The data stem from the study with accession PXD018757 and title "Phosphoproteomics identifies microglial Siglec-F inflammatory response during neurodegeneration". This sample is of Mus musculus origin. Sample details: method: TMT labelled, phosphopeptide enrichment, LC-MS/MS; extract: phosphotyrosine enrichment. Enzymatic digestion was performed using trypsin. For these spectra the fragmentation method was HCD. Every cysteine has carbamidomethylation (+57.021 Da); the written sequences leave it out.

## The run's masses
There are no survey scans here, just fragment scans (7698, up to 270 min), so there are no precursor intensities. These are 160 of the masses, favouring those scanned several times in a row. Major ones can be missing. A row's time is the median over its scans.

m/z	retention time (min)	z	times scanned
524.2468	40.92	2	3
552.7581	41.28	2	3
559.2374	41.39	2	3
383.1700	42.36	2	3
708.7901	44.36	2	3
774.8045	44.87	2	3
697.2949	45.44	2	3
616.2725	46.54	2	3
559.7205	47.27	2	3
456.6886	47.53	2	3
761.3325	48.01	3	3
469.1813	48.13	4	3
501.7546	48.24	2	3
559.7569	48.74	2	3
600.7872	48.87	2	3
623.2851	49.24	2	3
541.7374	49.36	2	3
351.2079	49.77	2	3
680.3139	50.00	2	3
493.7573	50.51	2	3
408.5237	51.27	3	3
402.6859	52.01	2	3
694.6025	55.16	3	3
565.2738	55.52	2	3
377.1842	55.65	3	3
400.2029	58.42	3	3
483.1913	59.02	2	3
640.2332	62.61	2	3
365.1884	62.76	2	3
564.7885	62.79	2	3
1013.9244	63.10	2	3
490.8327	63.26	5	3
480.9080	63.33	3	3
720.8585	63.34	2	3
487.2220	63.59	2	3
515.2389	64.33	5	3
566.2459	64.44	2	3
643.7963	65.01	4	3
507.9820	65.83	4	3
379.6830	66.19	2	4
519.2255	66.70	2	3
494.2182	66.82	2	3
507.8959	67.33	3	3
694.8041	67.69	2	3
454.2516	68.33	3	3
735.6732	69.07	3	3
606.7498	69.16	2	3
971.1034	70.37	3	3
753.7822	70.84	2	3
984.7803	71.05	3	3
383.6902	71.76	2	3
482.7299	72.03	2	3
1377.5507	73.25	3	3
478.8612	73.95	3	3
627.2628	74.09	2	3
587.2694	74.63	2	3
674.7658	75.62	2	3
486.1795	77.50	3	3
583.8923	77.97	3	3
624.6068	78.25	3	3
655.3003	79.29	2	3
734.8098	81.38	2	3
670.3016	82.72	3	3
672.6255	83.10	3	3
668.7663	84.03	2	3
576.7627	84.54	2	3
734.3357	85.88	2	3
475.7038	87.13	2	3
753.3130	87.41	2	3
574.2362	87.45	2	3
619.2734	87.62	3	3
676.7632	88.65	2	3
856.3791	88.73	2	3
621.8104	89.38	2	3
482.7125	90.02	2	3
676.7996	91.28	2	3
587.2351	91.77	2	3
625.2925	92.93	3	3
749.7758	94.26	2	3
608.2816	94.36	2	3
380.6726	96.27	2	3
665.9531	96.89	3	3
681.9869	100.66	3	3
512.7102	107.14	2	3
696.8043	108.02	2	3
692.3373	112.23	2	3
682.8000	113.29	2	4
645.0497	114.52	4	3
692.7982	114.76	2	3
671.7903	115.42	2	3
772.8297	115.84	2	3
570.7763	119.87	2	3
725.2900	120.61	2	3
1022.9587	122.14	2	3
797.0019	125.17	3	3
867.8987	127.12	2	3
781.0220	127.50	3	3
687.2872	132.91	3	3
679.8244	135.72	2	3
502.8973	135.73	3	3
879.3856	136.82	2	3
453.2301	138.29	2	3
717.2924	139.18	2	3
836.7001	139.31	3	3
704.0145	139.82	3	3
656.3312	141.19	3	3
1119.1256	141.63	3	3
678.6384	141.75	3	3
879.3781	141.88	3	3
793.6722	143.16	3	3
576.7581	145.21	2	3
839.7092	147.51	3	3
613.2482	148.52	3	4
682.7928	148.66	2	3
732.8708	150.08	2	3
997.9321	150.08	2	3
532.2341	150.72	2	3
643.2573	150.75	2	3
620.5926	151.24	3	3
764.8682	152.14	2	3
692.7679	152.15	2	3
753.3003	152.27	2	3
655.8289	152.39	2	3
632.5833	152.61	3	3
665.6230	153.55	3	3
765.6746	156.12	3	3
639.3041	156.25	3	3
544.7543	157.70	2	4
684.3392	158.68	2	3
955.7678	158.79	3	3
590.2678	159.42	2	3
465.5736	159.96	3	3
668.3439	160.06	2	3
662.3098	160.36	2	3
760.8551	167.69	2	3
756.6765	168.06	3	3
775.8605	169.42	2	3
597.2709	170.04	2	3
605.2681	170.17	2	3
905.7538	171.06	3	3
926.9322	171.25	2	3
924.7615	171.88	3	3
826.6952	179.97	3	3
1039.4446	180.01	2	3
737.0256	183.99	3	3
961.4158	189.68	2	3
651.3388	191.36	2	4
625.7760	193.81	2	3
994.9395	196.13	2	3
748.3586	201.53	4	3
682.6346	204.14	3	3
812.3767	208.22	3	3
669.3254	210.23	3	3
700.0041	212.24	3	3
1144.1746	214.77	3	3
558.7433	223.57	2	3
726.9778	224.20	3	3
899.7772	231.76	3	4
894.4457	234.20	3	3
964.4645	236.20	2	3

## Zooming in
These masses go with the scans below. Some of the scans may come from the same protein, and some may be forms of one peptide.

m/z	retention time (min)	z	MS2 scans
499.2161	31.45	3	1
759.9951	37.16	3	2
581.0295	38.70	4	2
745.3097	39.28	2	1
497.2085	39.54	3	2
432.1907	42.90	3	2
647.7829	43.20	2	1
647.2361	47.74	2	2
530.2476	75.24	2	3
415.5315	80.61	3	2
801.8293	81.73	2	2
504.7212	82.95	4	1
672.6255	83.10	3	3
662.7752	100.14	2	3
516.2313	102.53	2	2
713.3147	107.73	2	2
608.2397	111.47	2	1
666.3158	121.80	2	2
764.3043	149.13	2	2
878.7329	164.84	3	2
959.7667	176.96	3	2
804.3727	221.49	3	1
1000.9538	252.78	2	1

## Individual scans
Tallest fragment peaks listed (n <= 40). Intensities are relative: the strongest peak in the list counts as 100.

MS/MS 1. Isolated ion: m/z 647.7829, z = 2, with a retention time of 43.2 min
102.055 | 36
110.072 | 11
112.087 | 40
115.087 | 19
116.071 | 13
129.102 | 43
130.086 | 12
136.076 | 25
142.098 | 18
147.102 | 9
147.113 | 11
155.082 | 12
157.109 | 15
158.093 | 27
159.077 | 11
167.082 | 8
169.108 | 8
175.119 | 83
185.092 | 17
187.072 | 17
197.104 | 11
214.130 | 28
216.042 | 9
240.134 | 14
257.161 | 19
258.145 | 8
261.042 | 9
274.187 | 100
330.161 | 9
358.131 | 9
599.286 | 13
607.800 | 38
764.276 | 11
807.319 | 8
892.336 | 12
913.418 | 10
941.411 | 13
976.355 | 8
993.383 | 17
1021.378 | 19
Putative peptide: RGGSYY[+79.9663]AGEVR (0.60); else RGGSY[+79.9663]YAGEVR (0.35)
The peaks do not settle the modification site.
Assigned peaks under the best match:
- 102.06: E immonium
- 112.09: R-NH3 immonium
- 136.08: Y immonium
- 157.11: y1-H2O
- 158.09: y1-NH3
- 159.08: int. GE-CO
- 175.12: y1
- 187.07: int. GE
- 197.10: b2-NH3
- 214.13: b2
- 216.04: Y(ph) immonium
- 257.16: y2-NH3
- 274.19: y2
- 764.28: b6
- 892.34: b8
- 993.38: a9
- 1021.38: b9

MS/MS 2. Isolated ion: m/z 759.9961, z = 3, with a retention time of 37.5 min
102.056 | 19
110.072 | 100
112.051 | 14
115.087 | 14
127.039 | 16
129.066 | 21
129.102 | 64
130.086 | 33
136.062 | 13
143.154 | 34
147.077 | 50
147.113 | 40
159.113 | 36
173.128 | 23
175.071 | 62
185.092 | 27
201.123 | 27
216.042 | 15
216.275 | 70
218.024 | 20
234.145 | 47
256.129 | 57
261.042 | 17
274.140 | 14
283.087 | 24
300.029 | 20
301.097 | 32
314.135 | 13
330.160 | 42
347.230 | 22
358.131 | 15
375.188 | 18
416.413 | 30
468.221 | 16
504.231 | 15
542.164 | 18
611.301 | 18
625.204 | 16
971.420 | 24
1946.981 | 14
Putative peptide: SSVTTAGHHHNNPGS[+79.9663]GYM[+15.9949]LSK (0.55); else SSVTTAGHHHNNPGSGY[+79.9663]M[+15.9949]LSK (0.25); else SSVTT[+79.9663]AGHHHNNPGSGYM[+15.9949]LSK (0.05)
The peaks do not settle the modification site.
Assigned peaks under the best match:
- 110.07: H immonium
- 129.10: y1-H2O
- 130.09: y1-NH3
- 147.08: a2
- 147.11: y1
- 175.07: b2
- 234.15: y2
- 256.13: b3-H2O
- 274.14: b3
- 347.23: y3
- 375.19: b4
- 542.16: int. PGS[+79.9663]GY
- 971.42: y9-CH4SO

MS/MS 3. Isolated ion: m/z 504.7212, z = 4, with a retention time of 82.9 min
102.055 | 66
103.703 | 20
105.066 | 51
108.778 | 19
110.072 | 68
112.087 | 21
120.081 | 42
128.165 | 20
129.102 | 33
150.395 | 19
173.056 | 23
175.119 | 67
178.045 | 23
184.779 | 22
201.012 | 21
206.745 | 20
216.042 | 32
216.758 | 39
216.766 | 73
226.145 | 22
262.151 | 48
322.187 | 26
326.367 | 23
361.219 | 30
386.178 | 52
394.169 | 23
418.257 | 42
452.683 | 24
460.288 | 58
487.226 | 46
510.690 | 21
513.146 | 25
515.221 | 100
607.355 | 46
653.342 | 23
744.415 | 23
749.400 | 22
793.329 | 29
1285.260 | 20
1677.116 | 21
Putative peptide: RDNEVDGQDY[+79.9663]HFVVSR (0.99)
Assigned peaks:
- 102.06: E immonium
- 110.07: H immonium
- 112.09: R-NH3 immonium
- 120.08: F immonium
- 175.12: y1
- 216.04: Y(ph) immonium
- 262.15: y2
- 361.22: y3
- 386.18: b3
- 460.29: y4
- 487.23: a4
- 515.22: b4
- 607.36: y5
- 744.42: y6

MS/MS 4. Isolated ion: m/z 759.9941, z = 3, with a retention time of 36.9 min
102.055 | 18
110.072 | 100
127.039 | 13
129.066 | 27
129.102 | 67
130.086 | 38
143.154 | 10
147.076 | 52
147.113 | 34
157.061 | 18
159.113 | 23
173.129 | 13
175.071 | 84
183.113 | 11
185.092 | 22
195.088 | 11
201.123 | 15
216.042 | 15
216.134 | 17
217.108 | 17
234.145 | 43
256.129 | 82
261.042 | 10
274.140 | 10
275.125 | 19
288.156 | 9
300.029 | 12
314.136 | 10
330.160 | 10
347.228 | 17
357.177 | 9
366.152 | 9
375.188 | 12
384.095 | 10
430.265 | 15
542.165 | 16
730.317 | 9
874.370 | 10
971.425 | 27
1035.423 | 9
Putative peptide: SSVTTAGHHHNNPGS[+79.9663]GYM[+15.9949]LSK (0.60); else SSVTTAGHHHNNPGSGY[+79.9663]M[+15.9949]LSK (0.25)
The peaks do not settle the modification site.
Assigned peaks under the best match:
- 110.07: H immonium
- 129.07: int. AG
- 129.10: y1-H2O
- 130.09: y1-NH3
- 147.08: a2
- 147.11: y1
- 157.06: b2-H2O
- 173.13: int. VT-CO
- 175.07: b2
- 183.11: int. VT-H2O
- 195.09: int. GH
- 201.12: int. VT
- 216.13: y2-H2O
- 234.15: y2
- 256.13: b3-H2O
- 274.14: b3
- 275.13: int. HH
- 288.16: int. SVT
- 347.23: y3
- 357.18: b4-H2O
- 366.15: int. HNN
- 375.19: b4
- 430.27: y4-CH4SO
- 542.17: int. PGS[+79.9663]GY
- 874.37: y8-CH4SO
- 971.43: y9-CH4SO
- 1035.42: y9

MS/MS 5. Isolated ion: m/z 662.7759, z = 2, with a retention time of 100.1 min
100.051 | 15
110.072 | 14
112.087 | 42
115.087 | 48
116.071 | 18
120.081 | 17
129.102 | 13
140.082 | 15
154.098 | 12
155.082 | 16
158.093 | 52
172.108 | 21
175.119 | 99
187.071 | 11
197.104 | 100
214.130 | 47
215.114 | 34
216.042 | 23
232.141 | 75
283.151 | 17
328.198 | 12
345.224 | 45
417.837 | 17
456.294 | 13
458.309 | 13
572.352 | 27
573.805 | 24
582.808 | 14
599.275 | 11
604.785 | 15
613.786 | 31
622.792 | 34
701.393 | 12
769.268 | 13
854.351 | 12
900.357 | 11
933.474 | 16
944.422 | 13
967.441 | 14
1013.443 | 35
Putative peptide: GRS[+79.9663]Y[+79.9663]ENLLGR (0.99)
Assigned peaks:
- 112.09: R-NH3 immonium
- 158.09: y1-NH3
- 175.12: y1
- 197.10: b2-NH3
- 214.13: b2
- 215.11: y2-NH3
- 216.04: Y(ph) immonium
- 232.14: y2
- 283.15: b3-H3PO4
- 328.20: y3-NH3
- 345.22: y3
- 458.31: y4
- 572.35: y5
- 613.79: parent-H3PO4++
- 701.39: y6
- 769.27: b6-H3PO4
- 944.42: y7
- 1013.44: y8-H3PO4

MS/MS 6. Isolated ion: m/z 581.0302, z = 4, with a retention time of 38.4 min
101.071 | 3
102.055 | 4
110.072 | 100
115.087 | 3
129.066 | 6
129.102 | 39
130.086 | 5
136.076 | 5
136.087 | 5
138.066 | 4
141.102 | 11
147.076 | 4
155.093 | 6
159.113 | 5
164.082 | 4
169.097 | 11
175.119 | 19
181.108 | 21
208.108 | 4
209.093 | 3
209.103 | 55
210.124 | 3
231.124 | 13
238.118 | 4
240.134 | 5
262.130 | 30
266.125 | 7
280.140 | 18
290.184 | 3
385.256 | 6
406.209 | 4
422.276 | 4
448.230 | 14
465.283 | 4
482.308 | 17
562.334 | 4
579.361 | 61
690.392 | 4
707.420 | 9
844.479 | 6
Putative peptide: HAAPAPSAKS[+79.9663]S[+79.9663]PSKHQPPPIR (0.25); else HAAPAPS[+79.9663]AKSS[+79.9663]PSKHQPPPIR (0.20); else HAAPAPSAKSS[+79.9663]PS[+79.9663]KHQPPPIR (0.20); else HAAPAPS[+79.9663]AKSSPS[+79.9663]KHQPPPIR (0.10)
The peaks do not settle the modification site.
Assigned peaks under the best match:
- 101.07: Q immonium
- 110.07: H immonium
- 141.10: int. AP-CO
- 169.10: int. AP
- 175.12: y1
- 181.11: a2
- 209.10: b2
- 240.13: int. AAP
- 262.13: b3-H2O
- 266.13: int. HQ
- 280.14: b3
- 290.18: y5++
- 385.26: y3
- 448.23: b5
- 465.28: y4-NH3
- 482.31: y4
- 562.33: y5-NH3
- 579.36: y5
- 690.39: y6-NH3
- 707.42: y6
- 844.48: y7

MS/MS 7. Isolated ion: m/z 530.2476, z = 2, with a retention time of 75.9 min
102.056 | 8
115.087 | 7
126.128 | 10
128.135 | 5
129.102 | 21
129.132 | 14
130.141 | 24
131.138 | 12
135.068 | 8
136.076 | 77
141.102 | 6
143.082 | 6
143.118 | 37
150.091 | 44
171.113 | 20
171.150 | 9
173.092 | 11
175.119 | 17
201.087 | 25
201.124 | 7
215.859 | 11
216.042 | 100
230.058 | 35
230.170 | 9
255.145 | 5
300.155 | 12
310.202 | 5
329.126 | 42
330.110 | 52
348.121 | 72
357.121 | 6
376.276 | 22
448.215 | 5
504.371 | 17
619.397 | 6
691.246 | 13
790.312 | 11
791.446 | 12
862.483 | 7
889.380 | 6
Putative peptide: GIVVY[+79.9663]TGDR (0.99)
Assigned peaks:
- 136.08: Y immonium
- 143.12: a2
- 171.11: b2
- 175.12: y1
- 216.04: Y(ph) immonium
- 448.22: y4
- 691.25: y5
- 790.31: y6
- 889.38: y7

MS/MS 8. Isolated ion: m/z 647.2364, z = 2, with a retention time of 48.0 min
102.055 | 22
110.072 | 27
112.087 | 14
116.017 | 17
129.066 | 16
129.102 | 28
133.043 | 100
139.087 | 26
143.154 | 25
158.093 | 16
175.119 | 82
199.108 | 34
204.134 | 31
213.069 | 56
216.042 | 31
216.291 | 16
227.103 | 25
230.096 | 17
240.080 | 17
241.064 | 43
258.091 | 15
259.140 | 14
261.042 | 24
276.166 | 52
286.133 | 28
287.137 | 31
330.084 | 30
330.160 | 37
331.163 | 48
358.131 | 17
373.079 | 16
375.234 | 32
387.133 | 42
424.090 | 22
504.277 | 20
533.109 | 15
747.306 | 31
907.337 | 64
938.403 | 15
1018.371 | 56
Putative peptide: CPECY[+79.9663]EVTR (0.99)
Assigned peaks:
- 102.06: E immonium
- 112.09: R-NH3 immonium
- 133.04: a1
- 158.09: y1-NH3
- 175.12: y1
- 199.11: int. PE-CO
- 216.04: Y(ph) immonium
- 227.10: int. PE
- 230.10: a2
- 240.08: b2-H2O
- 258.09: b2
- 259.14: y2-NH3
- 276.17: y2
- 373.08: int. Y[+79.9663]E
- 375.23: y3
- 387.13: b3
- 504.28: y4
- 533.11: int. ECY[+79.9663]
- 747.31: y5
- 907.34: y6
- 1018.37: y7-H2O

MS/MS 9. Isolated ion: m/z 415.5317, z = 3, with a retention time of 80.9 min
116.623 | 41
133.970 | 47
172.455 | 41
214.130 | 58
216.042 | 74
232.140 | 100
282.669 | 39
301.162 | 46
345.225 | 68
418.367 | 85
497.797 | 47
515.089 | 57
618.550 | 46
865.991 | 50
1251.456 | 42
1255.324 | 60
Against scan 5, this peptide measures about 79.96 Da lighter. The peaks in common include scan 5's b2, y2 and y3.
Putative peptide: GRSY[+79.9663]ENLLGR (0.65); else GRS[+79.9663]YENLLGR (0.25)
The peaks do not settle the modification site.
Assigned peaks under the best match:
- 214.13: b2
- 216.04: Y(ph) immonium
- 232.14: y2
- 301.16: b3
- 345.23: y3

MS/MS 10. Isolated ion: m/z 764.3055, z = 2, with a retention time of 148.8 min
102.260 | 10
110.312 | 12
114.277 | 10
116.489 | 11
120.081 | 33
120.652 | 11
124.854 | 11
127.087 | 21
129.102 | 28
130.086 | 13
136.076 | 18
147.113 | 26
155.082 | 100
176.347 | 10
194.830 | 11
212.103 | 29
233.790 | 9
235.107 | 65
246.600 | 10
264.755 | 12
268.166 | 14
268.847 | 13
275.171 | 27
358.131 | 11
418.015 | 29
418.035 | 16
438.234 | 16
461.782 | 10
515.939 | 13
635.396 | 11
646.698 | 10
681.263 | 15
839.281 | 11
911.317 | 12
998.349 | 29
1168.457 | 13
Putative peptide: DFPGLSDDY[+79.9663]YGAK (0.90); else DFPGLSDDYY[+79.9663]GAK (0.10)
The peaks do not settle the modification site.
Assigned peaks under the best match:
- 120.08: F immonium
- 129.10: y1-H2O
- 130.09: y1-NH3
- 136.08: Y immonium
- 147.11: y1
- 235.11: a2
- 268.17: int. PGL
- 275.17: y3
- 438.23: y4
- 681.26: y5
- 911.32: y7
- 998.35: y8
- 1168.46: y10

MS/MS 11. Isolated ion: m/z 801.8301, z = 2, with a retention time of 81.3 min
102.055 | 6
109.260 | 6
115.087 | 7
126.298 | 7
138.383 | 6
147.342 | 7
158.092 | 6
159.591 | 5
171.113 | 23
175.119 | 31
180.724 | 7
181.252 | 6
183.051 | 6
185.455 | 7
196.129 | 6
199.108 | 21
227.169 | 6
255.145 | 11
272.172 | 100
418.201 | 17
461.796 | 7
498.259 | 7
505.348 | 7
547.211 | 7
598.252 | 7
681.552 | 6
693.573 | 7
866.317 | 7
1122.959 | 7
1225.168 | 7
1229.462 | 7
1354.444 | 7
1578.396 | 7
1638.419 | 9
Putative peptide: TPTPSDLY[+79.9663]CTDPR (0.35); else TPT[+79.9663]PSDLYCTDPR (0.35); else TPTPS[+79.9663]DLYCTDPR (0.10)
The peaks do not settle the modification site.
Assigned peaks under the best match:
- 158.09: y1-NH3
- 171.11: a2
- 175.12: y1
- 199.11: b2
- 255.15: y2-NH3
- 272.17: y2

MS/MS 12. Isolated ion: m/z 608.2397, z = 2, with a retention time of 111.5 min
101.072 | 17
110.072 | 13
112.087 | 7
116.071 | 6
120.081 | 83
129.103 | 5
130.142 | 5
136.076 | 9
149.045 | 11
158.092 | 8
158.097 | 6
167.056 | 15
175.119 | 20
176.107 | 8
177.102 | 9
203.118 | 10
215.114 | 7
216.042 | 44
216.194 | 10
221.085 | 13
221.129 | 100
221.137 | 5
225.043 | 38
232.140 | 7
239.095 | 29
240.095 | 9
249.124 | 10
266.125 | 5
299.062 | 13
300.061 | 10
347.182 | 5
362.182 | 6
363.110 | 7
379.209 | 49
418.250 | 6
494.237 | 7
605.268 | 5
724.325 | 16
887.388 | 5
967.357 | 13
Putative peptide: TFY[+79.9663]TEDFGR (0.99)
Assigned peaks:
- 112.09: R-NH3 immonium
- 120.08: F immonium
- 136.08: Y immonium
- 158.09: y1-NH3
- 175.12: y1
- 215.11: y2-NH3
- 216.04: Y(ph) immonium
- 221.13: a2
- 232.14: y2
- 249.12: b2
- 362.18: y3-NH3
- 379.21: y3
- 494.24: y4
- 605.27: y5-H2O
- 724.33: y6
- 967.36: y7

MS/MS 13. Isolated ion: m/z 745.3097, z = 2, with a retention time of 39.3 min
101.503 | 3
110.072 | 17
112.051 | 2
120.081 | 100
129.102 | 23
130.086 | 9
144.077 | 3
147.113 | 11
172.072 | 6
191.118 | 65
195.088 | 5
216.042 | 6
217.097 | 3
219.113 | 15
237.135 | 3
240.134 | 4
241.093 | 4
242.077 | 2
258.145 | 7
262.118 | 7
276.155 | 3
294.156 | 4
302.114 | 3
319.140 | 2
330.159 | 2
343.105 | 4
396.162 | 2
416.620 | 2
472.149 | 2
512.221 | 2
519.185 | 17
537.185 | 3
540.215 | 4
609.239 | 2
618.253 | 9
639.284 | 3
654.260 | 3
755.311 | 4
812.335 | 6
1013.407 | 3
Putative peptide: AFNGSSNGHVY[+79.9663]EK (0.99)
Assigned peaks:
- 110.07: H immonium
- 120.08: F immonium
- 129.10: y1-H2O
- 130.09: y1-NH3
- 144.08: int. NG-CO
- 147.11: y1
- 172.07: int. NG
- 191.12: a2
- 195.09: int. GH
- 216.04: Y(ph) immonium
- 219.11: b2
- 237.14: int. HV
- 258.15: y2-H2O
- 262.12: int. FN
- 276.16: y2
- 294.16: int. GHV
- 319.14: int. FNG
- 343.11: int. VY[+79.9663]
- 396.16: int. SNGH
- 472.15: int. VY[+79.9663]E
- 519.19: y3
- 537.19: int. GHVY[+79.9663]
- 618.25: y4
- 755.31: y5
- 812.34: y6
- 1013.41: y8

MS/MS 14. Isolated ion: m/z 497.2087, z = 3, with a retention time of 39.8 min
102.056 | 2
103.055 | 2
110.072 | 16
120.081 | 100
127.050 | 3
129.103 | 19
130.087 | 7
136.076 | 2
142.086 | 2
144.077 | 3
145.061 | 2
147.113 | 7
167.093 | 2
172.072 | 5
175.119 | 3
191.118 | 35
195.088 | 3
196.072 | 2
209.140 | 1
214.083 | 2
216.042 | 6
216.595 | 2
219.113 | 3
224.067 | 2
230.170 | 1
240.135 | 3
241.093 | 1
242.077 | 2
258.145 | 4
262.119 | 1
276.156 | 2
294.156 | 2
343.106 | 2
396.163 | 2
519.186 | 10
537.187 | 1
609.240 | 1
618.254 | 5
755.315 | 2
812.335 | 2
Same neutral mass as scan 13, in a different charge state. The peaks in common include scan 13's b2, y1, y2, y3, y4, y5 and y6.
Putative peptide: AFNGSSNGHVY[+79.9663]EK (0.99)
Assigned peaks:
- 102.06: E immonium
- 110.07: H immonium
- 120.08: F immonium
- 127.05: int. GS-H2O
- 129.10: y1-H2O
- 130.09: y1-NH3
- 136.08: Y immonium
- 144.08: int. NG-CO
- 145.06: int. GS
- 147.11: y1
- 167.09: int. GH-CO
- 172.07: int. NG
- 191.12: a2
- 195.09: int. GH
- 216.04: Y(ph) immonium
- 219.11: b2
- 258.15: y2-H2O
- 262.12: int. FN
- 276.16: y2
- 294.16: int. GHV
- 343.11: int. VY[+79.9663]
- 396.16: int. SNGH
- 519.19: y3
- 537.19: int. GHVY[+79.9663]
- 618.25: y4
- 755.32: y5
- 812.34: y6

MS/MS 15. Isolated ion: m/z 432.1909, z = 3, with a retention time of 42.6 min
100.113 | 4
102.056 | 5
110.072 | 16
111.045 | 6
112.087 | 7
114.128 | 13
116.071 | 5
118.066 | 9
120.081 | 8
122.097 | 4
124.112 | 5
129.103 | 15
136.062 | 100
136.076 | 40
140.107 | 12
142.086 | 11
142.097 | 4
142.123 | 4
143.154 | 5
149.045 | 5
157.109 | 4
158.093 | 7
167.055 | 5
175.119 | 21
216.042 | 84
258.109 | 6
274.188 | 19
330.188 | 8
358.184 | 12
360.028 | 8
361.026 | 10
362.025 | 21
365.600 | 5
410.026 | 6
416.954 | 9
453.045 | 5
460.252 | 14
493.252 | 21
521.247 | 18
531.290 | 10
Putative peptide: RGGSYY[+79.9663]AGEVR (0.95)
Assigned peaks:
- 102.06: E immonium
- 112.09: R-NH3 immonium
- 136.08: Y immonium
- 157.11: y1-H2O
- 158.09: y1-NH3
- 175.12: y1
- 216.04: Y(ph) immonium
- 258.11: int. AGE
- 274.19: y2
- 330.19: a4
- 358.18: b4
- 460.25: y4
- 493.25: a5
- 521.25: b5
- 531.29: y5

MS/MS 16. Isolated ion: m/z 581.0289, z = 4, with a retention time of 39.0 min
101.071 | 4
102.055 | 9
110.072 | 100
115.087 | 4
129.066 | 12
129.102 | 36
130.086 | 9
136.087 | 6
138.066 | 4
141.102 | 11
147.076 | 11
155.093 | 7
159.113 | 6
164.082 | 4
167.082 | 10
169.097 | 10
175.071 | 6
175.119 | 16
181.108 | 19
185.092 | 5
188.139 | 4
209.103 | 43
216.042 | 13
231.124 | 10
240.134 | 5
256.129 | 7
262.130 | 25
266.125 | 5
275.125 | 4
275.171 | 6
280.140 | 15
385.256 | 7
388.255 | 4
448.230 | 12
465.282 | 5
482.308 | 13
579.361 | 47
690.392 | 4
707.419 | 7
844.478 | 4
Putative peptide: HAAPAPSAKS[+79.9663]S[+79.9663]PSKHQPPPIR (0.25); else HAAPAPS[+79.9663]AKSS[+79.9663]PSKHQPPPIR (0.20); else HAAPAPSAKSS[+79.9663]PS[+79.9663]KHQPPPIR (0.20); else HAAPAPS[+79.9663]AKSSPS[+79.9663]KHQPPPIR (0.10)
The peaks do not settle the modification site.
Assigned peaks under the best match:
- 101.07: Q immonium
- 110.07: H immonium
- 141.10: int. AP-CO
- 167.08: int. PS-H2O
- 169.10: int. AP
- 175.12: y1
- 181.11: a2
- 185.09: int. PS
- 209.10: b2
- 240.13: int. AAP
- 256.13: int. APS
- 262.13: b3-H2O
- 266.13: int. HQ
- 280.14: b3
- 385.26: y3
- 448.23: b5
- 465.28: y4-NH3
- 482.31: y4
- 579.36: y5
- 690.39: y6-NH3
- 707.42: y6
- 844.48: y7

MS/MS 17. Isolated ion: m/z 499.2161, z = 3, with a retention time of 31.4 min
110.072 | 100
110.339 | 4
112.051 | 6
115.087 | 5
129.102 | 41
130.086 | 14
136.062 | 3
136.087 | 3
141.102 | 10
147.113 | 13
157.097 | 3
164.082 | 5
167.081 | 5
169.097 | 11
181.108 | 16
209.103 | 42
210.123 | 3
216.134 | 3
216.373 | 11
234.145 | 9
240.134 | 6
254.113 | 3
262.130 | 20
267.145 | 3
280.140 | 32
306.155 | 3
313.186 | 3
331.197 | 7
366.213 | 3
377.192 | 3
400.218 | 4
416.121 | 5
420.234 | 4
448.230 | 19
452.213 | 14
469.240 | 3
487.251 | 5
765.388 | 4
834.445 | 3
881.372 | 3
Putative peptide: HAAPAPS[+79.9663]AKSS[+79.9663]PSK (0.80); else HAAPAPS[+79.9663]AKS[+79.9663]SPSK (0.15)
The peaks do not settle the modification site.
Assigned peaks under the best match:
- 110.07: H immonium
- 129.10: y1-H2O
- 130.09: y1-NH3
- 141.10: int. AP-CO
- 147.11: y1
- 157.10: y3-H2O++
- 169.10: int. AP
- 181.11: a2
- 209.10: b2
- 216.13: y2-H2O
- 234.15: y2
- 240.13: int. AAP
- 262.13: b3-H2O
- 280.14: b3
- 313.19: y3-H2O
- 331.20: y3
- 377.19: b4
- 400.22: y4-H3PO4
- 420.23: a5
- 448.23: b5
- 487.25: y5-H3PO4

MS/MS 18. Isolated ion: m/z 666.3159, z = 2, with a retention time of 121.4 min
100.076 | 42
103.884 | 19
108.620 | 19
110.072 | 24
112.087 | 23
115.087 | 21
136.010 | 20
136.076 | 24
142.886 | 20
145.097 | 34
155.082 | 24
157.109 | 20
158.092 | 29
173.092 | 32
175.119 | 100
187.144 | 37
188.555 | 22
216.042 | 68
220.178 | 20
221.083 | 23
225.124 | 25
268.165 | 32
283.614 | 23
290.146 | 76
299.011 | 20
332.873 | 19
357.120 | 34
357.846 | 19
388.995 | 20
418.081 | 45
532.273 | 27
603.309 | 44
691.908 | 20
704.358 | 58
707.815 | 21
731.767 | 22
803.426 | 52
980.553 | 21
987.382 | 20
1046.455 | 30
Putative peptide: ATLY[+79.9663]VTAIEDR (0.99)
Assigned peaks:
- 112.09: R-NH3 immonium
- 136.08: Y immonium
- 145.10: a2
- 155.08: b2-H2O
- 157.11: y1-H2O
- 158.09: y1-NH3
- 173.09: b2
- 175.12: y1
- 216.04: Y(ph) immonium
- 268.17: b3-H2O
- 290.15: y2
- 357.12: int. LY[+79.9663]
- 532.27: y4
- 603.31: y5
- 704.36: y6
- 803.43: y7
- 1046.46: y8

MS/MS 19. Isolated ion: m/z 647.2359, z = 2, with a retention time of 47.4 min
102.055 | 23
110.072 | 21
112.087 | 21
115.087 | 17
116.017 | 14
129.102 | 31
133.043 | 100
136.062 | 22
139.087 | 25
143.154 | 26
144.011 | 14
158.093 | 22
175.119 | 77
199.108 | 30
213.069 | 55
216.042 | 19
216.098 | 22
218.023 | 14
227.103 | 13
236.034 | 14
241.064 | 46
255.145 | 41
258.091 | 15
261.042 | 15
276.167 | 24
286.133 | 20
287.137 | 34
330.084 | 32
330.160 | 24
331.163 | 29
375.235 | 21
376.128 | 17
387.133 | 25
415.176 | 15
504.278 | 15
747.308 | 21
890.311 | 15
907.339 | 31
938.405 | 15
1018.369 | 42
Same precursor as scan 8. Shared peaks include scan 8's b2, b3, y1, y2, y3, y4, y5 and y6.
Putative peptide: CPECY[+79.9663]EVTR (0.99)
Assigned peaks:
- 102.06: E immonium
- 112.09: R-NH3 immonium
- 133.04: a1
- 158.09: y1-NH3
- 175.12: y1
- 216.04: Y(ph) immonium
- 258.09: b2
- 276.17: y2
- 375.24: y3
- 387.13: b3
- 504.28: y4
- 747.31: y5
- 890.31: y6-NH3
- 907.34: y6
- 1018.37: y7-H2O

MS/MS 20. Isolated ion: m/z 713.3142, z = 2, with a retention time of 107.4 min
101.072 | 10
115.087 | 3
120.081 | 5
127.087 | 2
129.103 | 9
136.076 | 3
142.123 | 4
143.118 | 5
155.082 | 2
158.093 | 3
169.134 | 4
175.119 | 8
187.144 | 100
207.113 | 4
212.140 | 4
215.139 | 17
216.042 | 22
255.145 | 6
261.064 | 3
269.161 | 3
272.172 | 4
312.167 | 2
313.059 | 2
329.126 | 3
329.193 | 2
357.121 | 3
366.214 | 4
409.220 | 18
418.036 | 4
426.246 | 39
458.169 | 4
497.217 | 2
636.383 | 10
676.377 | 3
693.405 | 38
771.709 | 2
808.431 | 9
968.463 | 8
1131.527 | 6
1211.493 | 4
Putative peptide: TLY[+79.9663]CDGPLPGPR (0.99)
Assigned peaks:
- 127.09: int. GP-CO
- 136.08: Y immonium
- 155.08: int. GP
- 158.09: y1-NH3
- 175.12: y1
- 187.14: a2
- 215.14: b2
- 216.04: Y(ph) immonium
- 255.15: y2-NH3
- 272.17: y2
- 312.17: y3-NH3
- 329.13: int. LY[+79.9663]-CO
- 329.19: y3
- 357.12: int. LY[+79.9663]
- 409.22: y4-NH3
- 426.25: y4
- 458.17: b3
- 636.38: y6
- 676.38: y7-NH3
- 693.41: y7
- 808.43: y8
- 968.46: y9
- 1211.49: y10

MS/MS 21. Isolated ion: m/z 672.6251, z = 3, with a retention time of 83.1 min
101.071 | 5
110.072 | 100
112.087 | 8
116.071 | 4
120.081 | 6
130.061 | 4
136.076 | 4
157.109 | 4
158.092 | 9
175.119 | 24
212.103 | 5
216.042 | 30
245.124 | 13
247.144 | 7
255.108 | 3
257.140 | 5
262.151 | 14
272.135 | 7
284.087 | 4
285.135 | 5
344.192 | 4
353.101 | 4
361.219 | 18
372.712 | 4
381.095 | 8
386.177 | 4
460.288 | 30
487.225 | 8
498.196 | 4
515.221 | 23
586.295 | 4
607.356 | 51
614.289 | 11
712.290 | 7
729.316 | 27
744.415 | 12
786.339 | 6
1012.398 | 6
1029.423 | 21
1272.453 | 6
The same neutral mass as scan 3, in a different charge state and at about the same time. Recurring here: that scan's b3, b4, y1, y2, y3, y4, y5 and y6.
Putative peptide: RDNEVDGQDY[+79.9663]HFVVSR (0.99)
Assigned peaks:
- 101.07: Q immonium
- 110.07: H immonium
- 112.09: R-NH3 immonium
- 120.08: F immonium
- 136.08: Y immonium
- 157.11: y1-H2O
- 158.09: y1-NH3
- 175.12: y1
- 216.04: Y(ph) immonium
- 245.12: y2-NH3
- 247.14: int. FV
- 255.11: b2-NH3
- 257.14: int. HF-CO
- 262.15: y2
- 272.14: b2
- 285.14: int. HF
- 344.19: y3-NH3
- 353.10: int. Y[+79.9663]H-CO
- 361.22: y3
- 372.71: y6++
- 381.10: int. Y[+79.9663]H
- 386.18: b3
- 460.29: y4
- 487.23: a4
- 498.20: b4-NH3
- 515.22: b4
- 586.30: a5
- 607.36: y5
- 614.29: b5
- 712.29: b6-NH3
- 729.32: b6
- 744.42: y6
- 786.34: b7
- 1012.40: b9-NH3
- 1029.42: b9
- 1272.45: b10

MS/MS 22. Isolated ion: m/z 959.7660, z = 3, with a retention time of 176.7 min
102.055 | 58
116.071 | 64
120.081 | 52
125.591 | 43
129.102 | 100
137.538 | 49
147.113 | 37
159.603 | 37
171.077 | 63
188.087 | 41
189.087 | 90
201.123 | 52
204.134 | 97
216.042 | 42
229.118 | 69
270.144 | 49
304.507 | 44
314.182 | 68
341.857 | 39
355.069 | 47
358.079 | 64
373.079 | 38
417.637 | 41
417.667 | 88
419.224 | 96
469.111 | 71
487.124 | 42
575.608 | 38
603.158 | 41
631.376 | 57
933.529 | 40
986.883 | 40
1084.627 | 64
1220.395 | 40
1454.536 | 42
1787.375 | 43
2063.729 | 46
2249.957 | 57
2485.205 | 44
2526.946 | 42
Putative peptide: STVEY[+79.9663]NIFEGM[+15.9949]ECHGSPLVVISQGK (0.80)
Assigned peaks:
- 102.06: E immonium
- 120.08: F immonium
- 129.10: y1-H2O
- 147.11: y1
- 171.08: b2-H2O
- 189.09: b2
- 204.13: y2
- 216.04: Y(ph) immonium
- 270.14: b3-H2O
- 314.18: y3-H2O
- 419.22: y4
- 469.11: int. EY[+79.9663]N-H2O
- 487.12: int. EY[+79.9663]N
- 631.38: y6
- 1084.63: y11

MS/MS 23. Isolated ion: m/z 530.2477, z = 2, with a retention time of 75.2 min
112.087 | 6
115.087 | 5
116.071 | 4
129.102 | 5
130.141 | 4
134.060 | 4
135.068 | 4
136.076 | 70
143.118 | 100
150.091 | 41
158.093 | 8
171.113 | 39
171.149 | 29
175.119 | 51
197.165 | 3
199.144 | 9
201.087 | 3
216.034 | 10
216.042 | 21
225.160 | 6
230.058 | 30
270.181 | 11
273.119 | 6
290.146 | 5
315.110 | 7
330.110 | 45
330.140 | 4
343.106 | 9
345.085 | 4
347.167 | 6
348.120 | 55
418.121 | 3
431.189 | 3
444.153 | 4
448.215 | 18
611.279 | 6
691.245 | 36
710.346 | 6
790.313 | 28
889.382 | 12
The same precursor as scan 7. The peaks in common include that scan's b2, y1, y4, y5, y6 and y7.
Putative peptide: GIVVY[+79.9663]TGDR (0.99)
Assigned peaks:
- 112.09: R-NH3 immonium
- 136.08: Y immonium
- 143.12: a2
- 158.09: y1-NH3
- 171.11: b2
- 171.15: int. VV-CO
- 175.12: y1
- 199.14: int. VV
- 216.04: Y(ph) immonium
- 270.18: b3
- 273.12: y2-NH3
- 290.15: y2
- 315.11: int. VY[+79.9663]-CO
- 330.14: y3-NH3
- 343.11: int. VY[+79.9663]
- 345.09: int. Y[+79.9663]T
- 347.17: y3
- 431.19: y4-NH3
- 444.15: int. VY[+79.9663]T
- 448.22: y4
- 691.25: y5
- 790.31: y6
- 889.38: y7

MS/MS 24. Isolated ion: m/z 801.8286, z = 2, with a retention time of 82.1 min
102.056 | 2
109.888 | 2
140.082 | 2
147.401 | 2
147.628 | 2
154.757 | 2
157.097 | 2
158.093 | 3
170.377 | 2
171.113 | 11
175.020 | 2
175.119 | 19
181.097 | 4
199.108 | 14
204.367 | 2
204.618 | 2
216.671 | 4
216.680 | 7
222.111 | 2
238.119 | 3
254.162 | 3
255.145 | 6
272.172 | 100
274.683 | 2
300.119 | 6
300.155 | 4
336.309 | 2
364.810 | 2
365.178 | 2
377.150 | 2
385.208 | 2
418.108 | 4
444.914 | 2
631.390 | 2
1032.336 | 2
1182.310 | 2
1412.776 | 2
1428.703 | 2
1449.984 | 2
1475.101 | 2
Putative peptide: TPTPSDLY[+79.9663]CTDPR (0.65); else TPTPS[+79.9663]DLYCTDPR (0.10); else TPTPSDLYCT[+79.9663]DPR (0.05)
The peaks do not settle the modification site.
Assigned peaks under the best match:
- 158.09: y1-NH3
- 171.11: a2
- 175.12: y1
- 181.10: b2-H2O
- 199.11: b2
- 254.16: y2-H2O
- 255.15: y2-NH3
- 272.17: y2
- 300.12: int. PSD
- 300.16: b3

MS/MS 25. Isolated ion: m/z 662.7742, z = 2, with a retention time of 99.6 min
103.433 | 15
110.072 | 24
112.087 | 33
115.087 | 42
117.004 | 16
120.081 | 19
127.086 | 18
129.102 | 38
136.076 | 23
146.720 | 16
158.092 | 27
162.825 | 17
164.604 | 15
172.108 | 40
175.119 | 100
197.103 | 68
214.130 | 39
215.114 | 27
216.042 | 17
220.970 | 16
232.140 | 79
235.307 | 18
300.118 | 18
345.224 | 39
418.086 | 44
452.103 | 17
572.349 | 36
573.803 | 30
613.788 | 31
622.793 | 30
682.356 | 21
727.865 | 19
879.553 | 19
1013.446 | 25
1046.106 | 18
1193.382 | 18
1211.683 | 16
The same precursor as scan 5. Shared peaks include that scan's b2, y1, y2, y3 and y5.
Putative peptide: GRS[+79.9663]Y[+79.9663]ENLLGR (0.99)
Assigned peaks:
- 112.09: R-NH3 immonium
- 136.08: Y immonium
- 158.09: y1-NH3
- 175.12: y1
- 197.10: b2-NH3
- 214.13: b2
- 215.11: y2-NH3
- 216.04: Y(ph) immonium
- 232.14: y2
- 345.22: y3
- 572.35: y5
- 613.79: parent-H3PO4++
- 1013.45: y8-H3PO4

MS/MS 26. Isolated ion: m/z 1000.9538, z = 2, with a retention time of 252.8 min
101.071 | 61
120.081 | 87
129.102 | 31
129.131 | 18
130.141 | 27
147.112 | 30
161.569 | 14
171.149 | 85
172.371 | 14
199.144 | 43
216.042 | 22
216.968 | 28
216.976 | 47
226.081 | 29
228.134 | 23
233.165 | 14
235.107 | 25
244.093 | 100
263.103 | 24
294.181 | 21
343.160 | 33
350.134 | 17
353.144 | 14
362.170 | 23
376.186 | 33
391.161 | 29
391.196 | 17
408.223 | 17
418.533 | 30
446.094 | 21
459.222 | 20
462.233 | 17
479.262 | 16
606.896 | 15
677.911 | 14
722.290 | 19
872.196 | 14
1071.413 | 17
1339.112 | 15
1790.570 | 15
Putative peptide: VVQDFIDIFSDY[+79.9663]ANFK (0.80); else VVQDFIDIFS[+79.9663]DYANFK (0.10)
The peaks do not settle the modification site.
Assigned peaks under the best match:
- 101.07: Q immonium
- 120.08: F immonium
- 129.10: y1-H2O
- 147.11: y1
- 171.15: a2
- 199.14: b2
- 216.04: Y(ph) immonium
- 294.18: y2
- 343.16: int. VQD
- 350.13: int. FSD
- 376.19: int. DFI
- 391.16: int. QDF
- 391.20: y3-NH3
- 408.22: y3
- 446.09: int. SDY[+79.9663]
- 462.23: y4-NH3
- 479.26: y4
- 722.29: y5
- 1071.41: y8

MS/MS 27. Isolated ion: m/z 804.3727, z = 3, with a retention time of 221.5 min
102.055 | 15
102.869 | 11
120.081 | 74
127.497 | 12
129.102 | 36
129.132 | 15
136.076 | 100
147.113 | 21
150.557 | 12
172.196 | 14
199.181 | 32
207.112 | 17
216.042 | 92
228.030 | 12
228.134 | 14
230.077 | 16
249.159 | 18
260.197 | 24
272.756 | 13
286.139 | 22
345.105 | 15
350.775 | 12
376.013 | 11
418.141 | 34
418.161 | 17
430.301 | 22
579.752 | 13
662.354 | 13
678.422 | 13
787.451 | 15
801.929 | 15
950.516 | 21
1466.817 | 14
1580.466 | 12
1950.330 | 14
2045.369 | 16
Putative peptide: IINDDQSFY[+79.9663]ADVYLEDGLIK (0.75); else IINDDQS[+79.9663]FYADVYLEDGLIK (0.10)
The peaks do not settle the modification site.
Assigned peaks under the best match:
- 102.06: E immonium
- 120.08: F immonium
- 129.10: y1-H2O
- 136.08: Y immonium
- 147.11: y1
- 199.18: a2
- 216.04: Y(ph) immonium
- 260.20: y2
- 286.14: int. ADV
- 345.11: int. NDD
- 430.30: y4
- 787.45: y7
- 950.52: y8

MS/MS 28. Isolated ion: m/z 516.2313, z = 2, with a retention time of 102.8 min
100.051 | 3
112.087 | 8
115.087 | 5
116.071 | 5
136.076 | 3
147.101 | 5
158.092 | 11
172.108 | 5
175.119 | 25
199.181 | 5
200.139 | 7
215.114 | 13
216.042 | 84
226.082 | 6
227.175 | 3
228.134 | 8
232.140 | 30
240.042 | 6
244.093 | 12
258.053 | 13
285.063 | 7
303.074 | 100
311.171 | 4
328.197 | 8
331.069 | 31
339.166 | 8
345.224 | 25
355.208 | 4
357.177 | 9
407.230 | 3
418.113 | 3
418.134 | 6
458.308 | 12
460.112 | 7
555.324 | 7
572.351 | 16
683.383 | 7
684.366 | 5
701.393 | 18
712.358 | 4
Compared with scan 25, the neutral mass is about 293.09 Da lighter. Shared peaks include that scan's y1, y2, y3 and y5.
Putative peptide: SY[+79.9663]ENLLGR (0.98)
Assigned peaks:
- 112.09: R-NH3 immonium
- 136.08: Y immonium
- 158.09: y1-NH3
- 175.12: y1
- 199.18: int. LL-CO
- 200.14: int. NL-CO
- 215.11: y2-NH3
- 216.04: Y(ph) immonium
- 226.08: int. EN-H2O
- 227.18: int. LL
- 228.13: int. NL
- 232.14: y2
- 244.09: int. EN
- 303.07: a2
- 328.20: y3-NH3
- 331.07: b2
- 339.17: int. ENL-H2O
- 345.22: y3
- 357.18: int. ENL
- 458.31: y4
- 460.11: b3
- 555.32: y5-NH3
- 572.35: y5
- 683.38: y6-H2O
- 684.37: y6-NH3
- 701.39: y6

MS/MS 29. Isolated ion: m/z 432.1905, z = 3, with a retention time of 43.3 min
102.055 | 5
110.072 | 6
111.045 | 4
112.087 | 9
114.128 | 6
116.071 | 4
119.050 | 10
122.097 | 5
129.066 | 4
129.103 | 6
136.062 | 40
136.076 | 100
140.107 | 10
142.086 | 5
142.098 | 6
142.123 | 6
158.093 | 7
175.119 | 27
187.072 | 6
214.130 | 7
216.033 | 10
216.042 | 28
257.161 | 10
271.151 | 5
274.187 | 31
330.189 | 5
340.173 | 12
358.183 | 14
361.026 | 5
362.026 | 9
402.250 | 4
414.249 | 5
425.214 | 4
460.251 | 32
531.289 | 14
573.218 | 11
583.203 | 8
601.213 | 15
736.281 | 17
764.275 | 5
Same precursor as scan 15. A modification may sit on another residue here, which would move the fragments between the two sites. The peaks in common include that scan's b4, y1, y2, y4 and y5.
Putative peptide: RGGSY[+79.9663]YAGEVR (0.95)
Assigned peaks:
- 102.06: E immonium
- 112.09: R-NH3 immonium
- 129.07: int. AG
- 136.08: Y immonium
- 158.09: y1-NH3
- 175.12: y1
- 187.07: int. GE
- 214.13: b2
- 216.04: Y(ph) immonium
- 257.16: y2-NH3
- 271.15: b3
- 274.19: y2
- 330.19: a4
- 340.17: b4-H2O
- 358.18: b4
- 460.25: y4
- 531.29: y5
- 573.22: a5
- 583.20: b5-H2O
- 601.21: b5
- 736.28: a6
- 764.28: b6

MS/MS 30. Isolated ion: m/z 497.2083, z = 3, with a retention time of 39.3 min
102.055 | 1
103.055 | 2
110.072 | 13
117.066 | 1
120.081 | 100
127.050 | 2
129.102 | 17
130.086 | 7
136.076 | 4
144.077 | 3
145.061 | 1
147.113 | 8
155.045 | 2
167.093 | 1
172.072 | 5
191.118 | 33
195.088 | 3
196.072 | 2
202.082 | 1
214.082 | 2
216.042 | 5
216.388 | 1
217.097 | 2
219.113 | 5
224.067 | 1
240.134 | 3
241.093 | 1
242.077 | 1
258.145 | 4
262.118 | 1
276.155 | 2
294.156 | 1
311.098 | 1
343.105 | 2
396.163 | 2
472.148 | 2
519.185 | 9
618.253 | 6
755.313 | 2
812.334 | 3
Same precursor as scan 14. Recurring here: that scan's b2, y1, y2, y3, y4, y5 and y6.
Putative peptide: AFNGSSNGHVY[+79.9663]EK (0.99)
Assigned peaks:
- 102.06: E immonium
- 110.07: H immonium
- 117.07: int. GS-CO
- 120.08: F immonium
- 127.05: int. GS-H2O
- 129.10: y1-H2O
- 130.09: y1-NH3
- 136.08: Y immonium
- 144.08: int. NG-CO
- 145.06: int. GS
- 147.11: y1
- 167.09: int. GH-CO
- 172.07: int. NG
- 191.12: a2
- 195.09: int. GH
- 202.08: int. SN
- 216.04: Y(ph) immonium
- 219.11: b2
- 258.15: y2-H2O
- 262.12: int. FN
- 276.16: y2
- 294.16: int. GHV
- 343.11: int. VY[+79.9663]
- 396.16: int. SNGH
- 472.15: int. VY[+79.9663]E
- 519.19: y3
- 618.25: y4
- 755.31: y5
- 812.33: y6

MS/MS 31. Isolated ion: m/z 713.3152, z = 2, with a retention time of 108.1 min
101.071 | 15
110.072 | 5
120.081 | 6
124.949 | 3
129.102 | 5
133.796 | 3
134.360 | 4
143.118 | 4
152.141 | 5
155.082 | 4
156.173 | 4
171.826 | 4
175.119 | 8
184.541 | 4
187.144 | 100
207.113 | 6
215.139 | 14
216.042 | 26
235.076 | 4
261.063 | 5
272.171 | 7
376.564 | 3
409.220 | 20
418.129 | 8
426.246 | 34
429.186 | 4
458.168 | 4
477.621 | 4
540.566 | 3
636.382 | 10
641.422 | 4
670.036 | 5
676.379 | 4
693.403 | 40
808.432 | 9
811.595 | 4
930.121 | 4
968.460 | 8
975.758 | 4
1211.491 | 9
The same precursor as scan 20. The peaks in common include scan 20's y1, y2, y4, y6, y7, y8, y9 and y10.
Putative peptide: TLY[+79.9663]CDGPLPGPR (0.99)
Assigned peaks:
- 155.08: int. GP
- 175.12: y1
- 187.14: a2
- 215.14: b2
- 216.04: Y(ph) immonium
- 272.17: y2
- 409.22: y4-NH3
- 426.25: y4
- 458.17: b3
- 636.38: y6
- 676.38: y7-NH3
- 693.40: y7
- 808.43: y8
- 968.46: y9
- 1211.49: y10

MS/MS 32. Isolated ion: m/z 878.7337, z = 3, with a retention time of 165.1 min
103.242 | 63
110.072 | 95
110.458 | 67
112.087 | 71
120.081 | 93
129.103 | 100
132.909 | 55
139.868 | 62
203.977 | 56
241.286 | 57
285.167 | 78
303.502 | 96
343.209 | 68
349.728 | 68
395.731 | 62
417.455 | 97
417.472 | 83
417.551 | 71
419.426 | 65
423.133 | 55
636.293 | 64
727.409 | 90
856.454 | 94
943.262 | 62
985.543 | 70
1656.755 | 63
Putative peptide: unknown

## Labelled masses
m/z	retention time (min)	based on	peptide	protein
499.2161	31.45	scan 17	HAAPAPS[+79.9663]AKSS[+79.9663]PSK (site uncertain)	Crmp1
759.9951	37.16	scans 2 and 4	SSVTTAGHHHNNPGS[+79.9663]GYM[+15.9949]LSK (site uncertain)	Grin2b
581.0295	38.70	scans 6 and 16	HAAPAPSAKS[+79.9663]S[+79.9663]PSKHQPPPIR (only a guess)	Crmp1, if the peptide is right
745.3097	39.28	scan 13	AFNGSSNGHVY[+79.9663]EK	Grin2b
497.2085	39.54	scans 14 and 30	AFNGSSNGHVY[+79.9663]EK	Grin2b
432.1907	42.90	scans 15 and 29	RGGSYY[+79.9663]AGEVR	Ajm1
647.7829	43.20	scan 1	RGGSYY[+79.9663]AGEVR (site uncertain)	Ajm1
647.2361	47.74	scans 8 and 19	CPECY[+79.9663]EVTR	Dlg3
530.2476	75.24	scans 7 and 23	GIVVY[+79.9663]TGDR	Atp1a1
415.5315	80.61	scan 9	GRSY[+79.9663]ENLLGR (site uncertain)	Ajm1
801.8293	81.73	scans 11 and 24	TPTPSDLY[+79.9663]CTDPR (site uncertain)	Ajm1
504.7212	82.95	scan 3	RDNEVDGQDY[+79.9663]HFVVSR	Dlg3
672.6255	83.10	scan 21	RDNEVDGQDY[+79.9663]HFVVSR	Dlg3
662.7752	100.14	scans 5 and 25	GRS[+79.9663]Y[+79.9663]ENLLGR	Ajm1
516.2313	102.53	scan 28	SY[+79.9663]ENLLGR	Ajm1
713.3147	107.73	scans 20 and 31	TLY[+79.9663]CDGPLPGPR	Ajm1
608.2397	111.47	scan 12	TFY[+79.9663]TEDFGR	Ajm1
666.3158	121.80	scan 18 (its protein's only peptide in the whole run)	ATLY[+79.9663]VTAIEDR	Prmt1 (rests on one peptide)
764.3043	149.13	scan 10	DFPGLSDDY[+79.9663]YGAK (site uncertain)	Dlg3
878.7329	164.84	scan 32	unknown	-
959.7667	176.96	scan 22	STVEY[+79.9663]NIFEGM[+15.9949]ECHGSPLVVISQGK (uncertain)	Crmp1, if the peptide is right
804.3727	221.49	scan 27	IINDDQSFY[+79.9663]ADVYLEDGLIK (site uncertain)	Crmp1
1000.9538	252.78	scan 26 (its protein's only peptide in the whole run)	VVQDFIDIFSDY[+79.9663]ANFK (site uncertain)	Ptpre (rests on one peptide)

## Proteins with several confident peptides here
- Scans 1, 5, 9, 11, 12, 15, 20, 24, 25, 28, 29 and 31: 6 peptides of Apical junction component 1 homolog (Ajm1, A2AJA9). These scans cover residues 238-262, 322-332, 373-381 and 466-475 of its 974 residues.
- Scans 2, 4, 13, 14 and 30: 2 peptides of Glutamate receptor ionotropic, NMDA 2B (Grin2b, Q01097). These scans cover residues 1353-1373 and 1462-1474 of its 1482 residues.
- Scans 3, 8, 10, 19 and 21: 3 peptides of Disks large homolog 3 (Dlg3, P70175). These scans cover residues 10-18, 610-622 and 696-711 of its 849 residues.
- Scans 17 and 27: 2 peptides of Dihydropyrimidinase-related protein 1 (Crmp1, P97427). These scans cover residues 24-43 and 512-525 of its 572 residues. Scans 6, 16 and 22 may belong here too.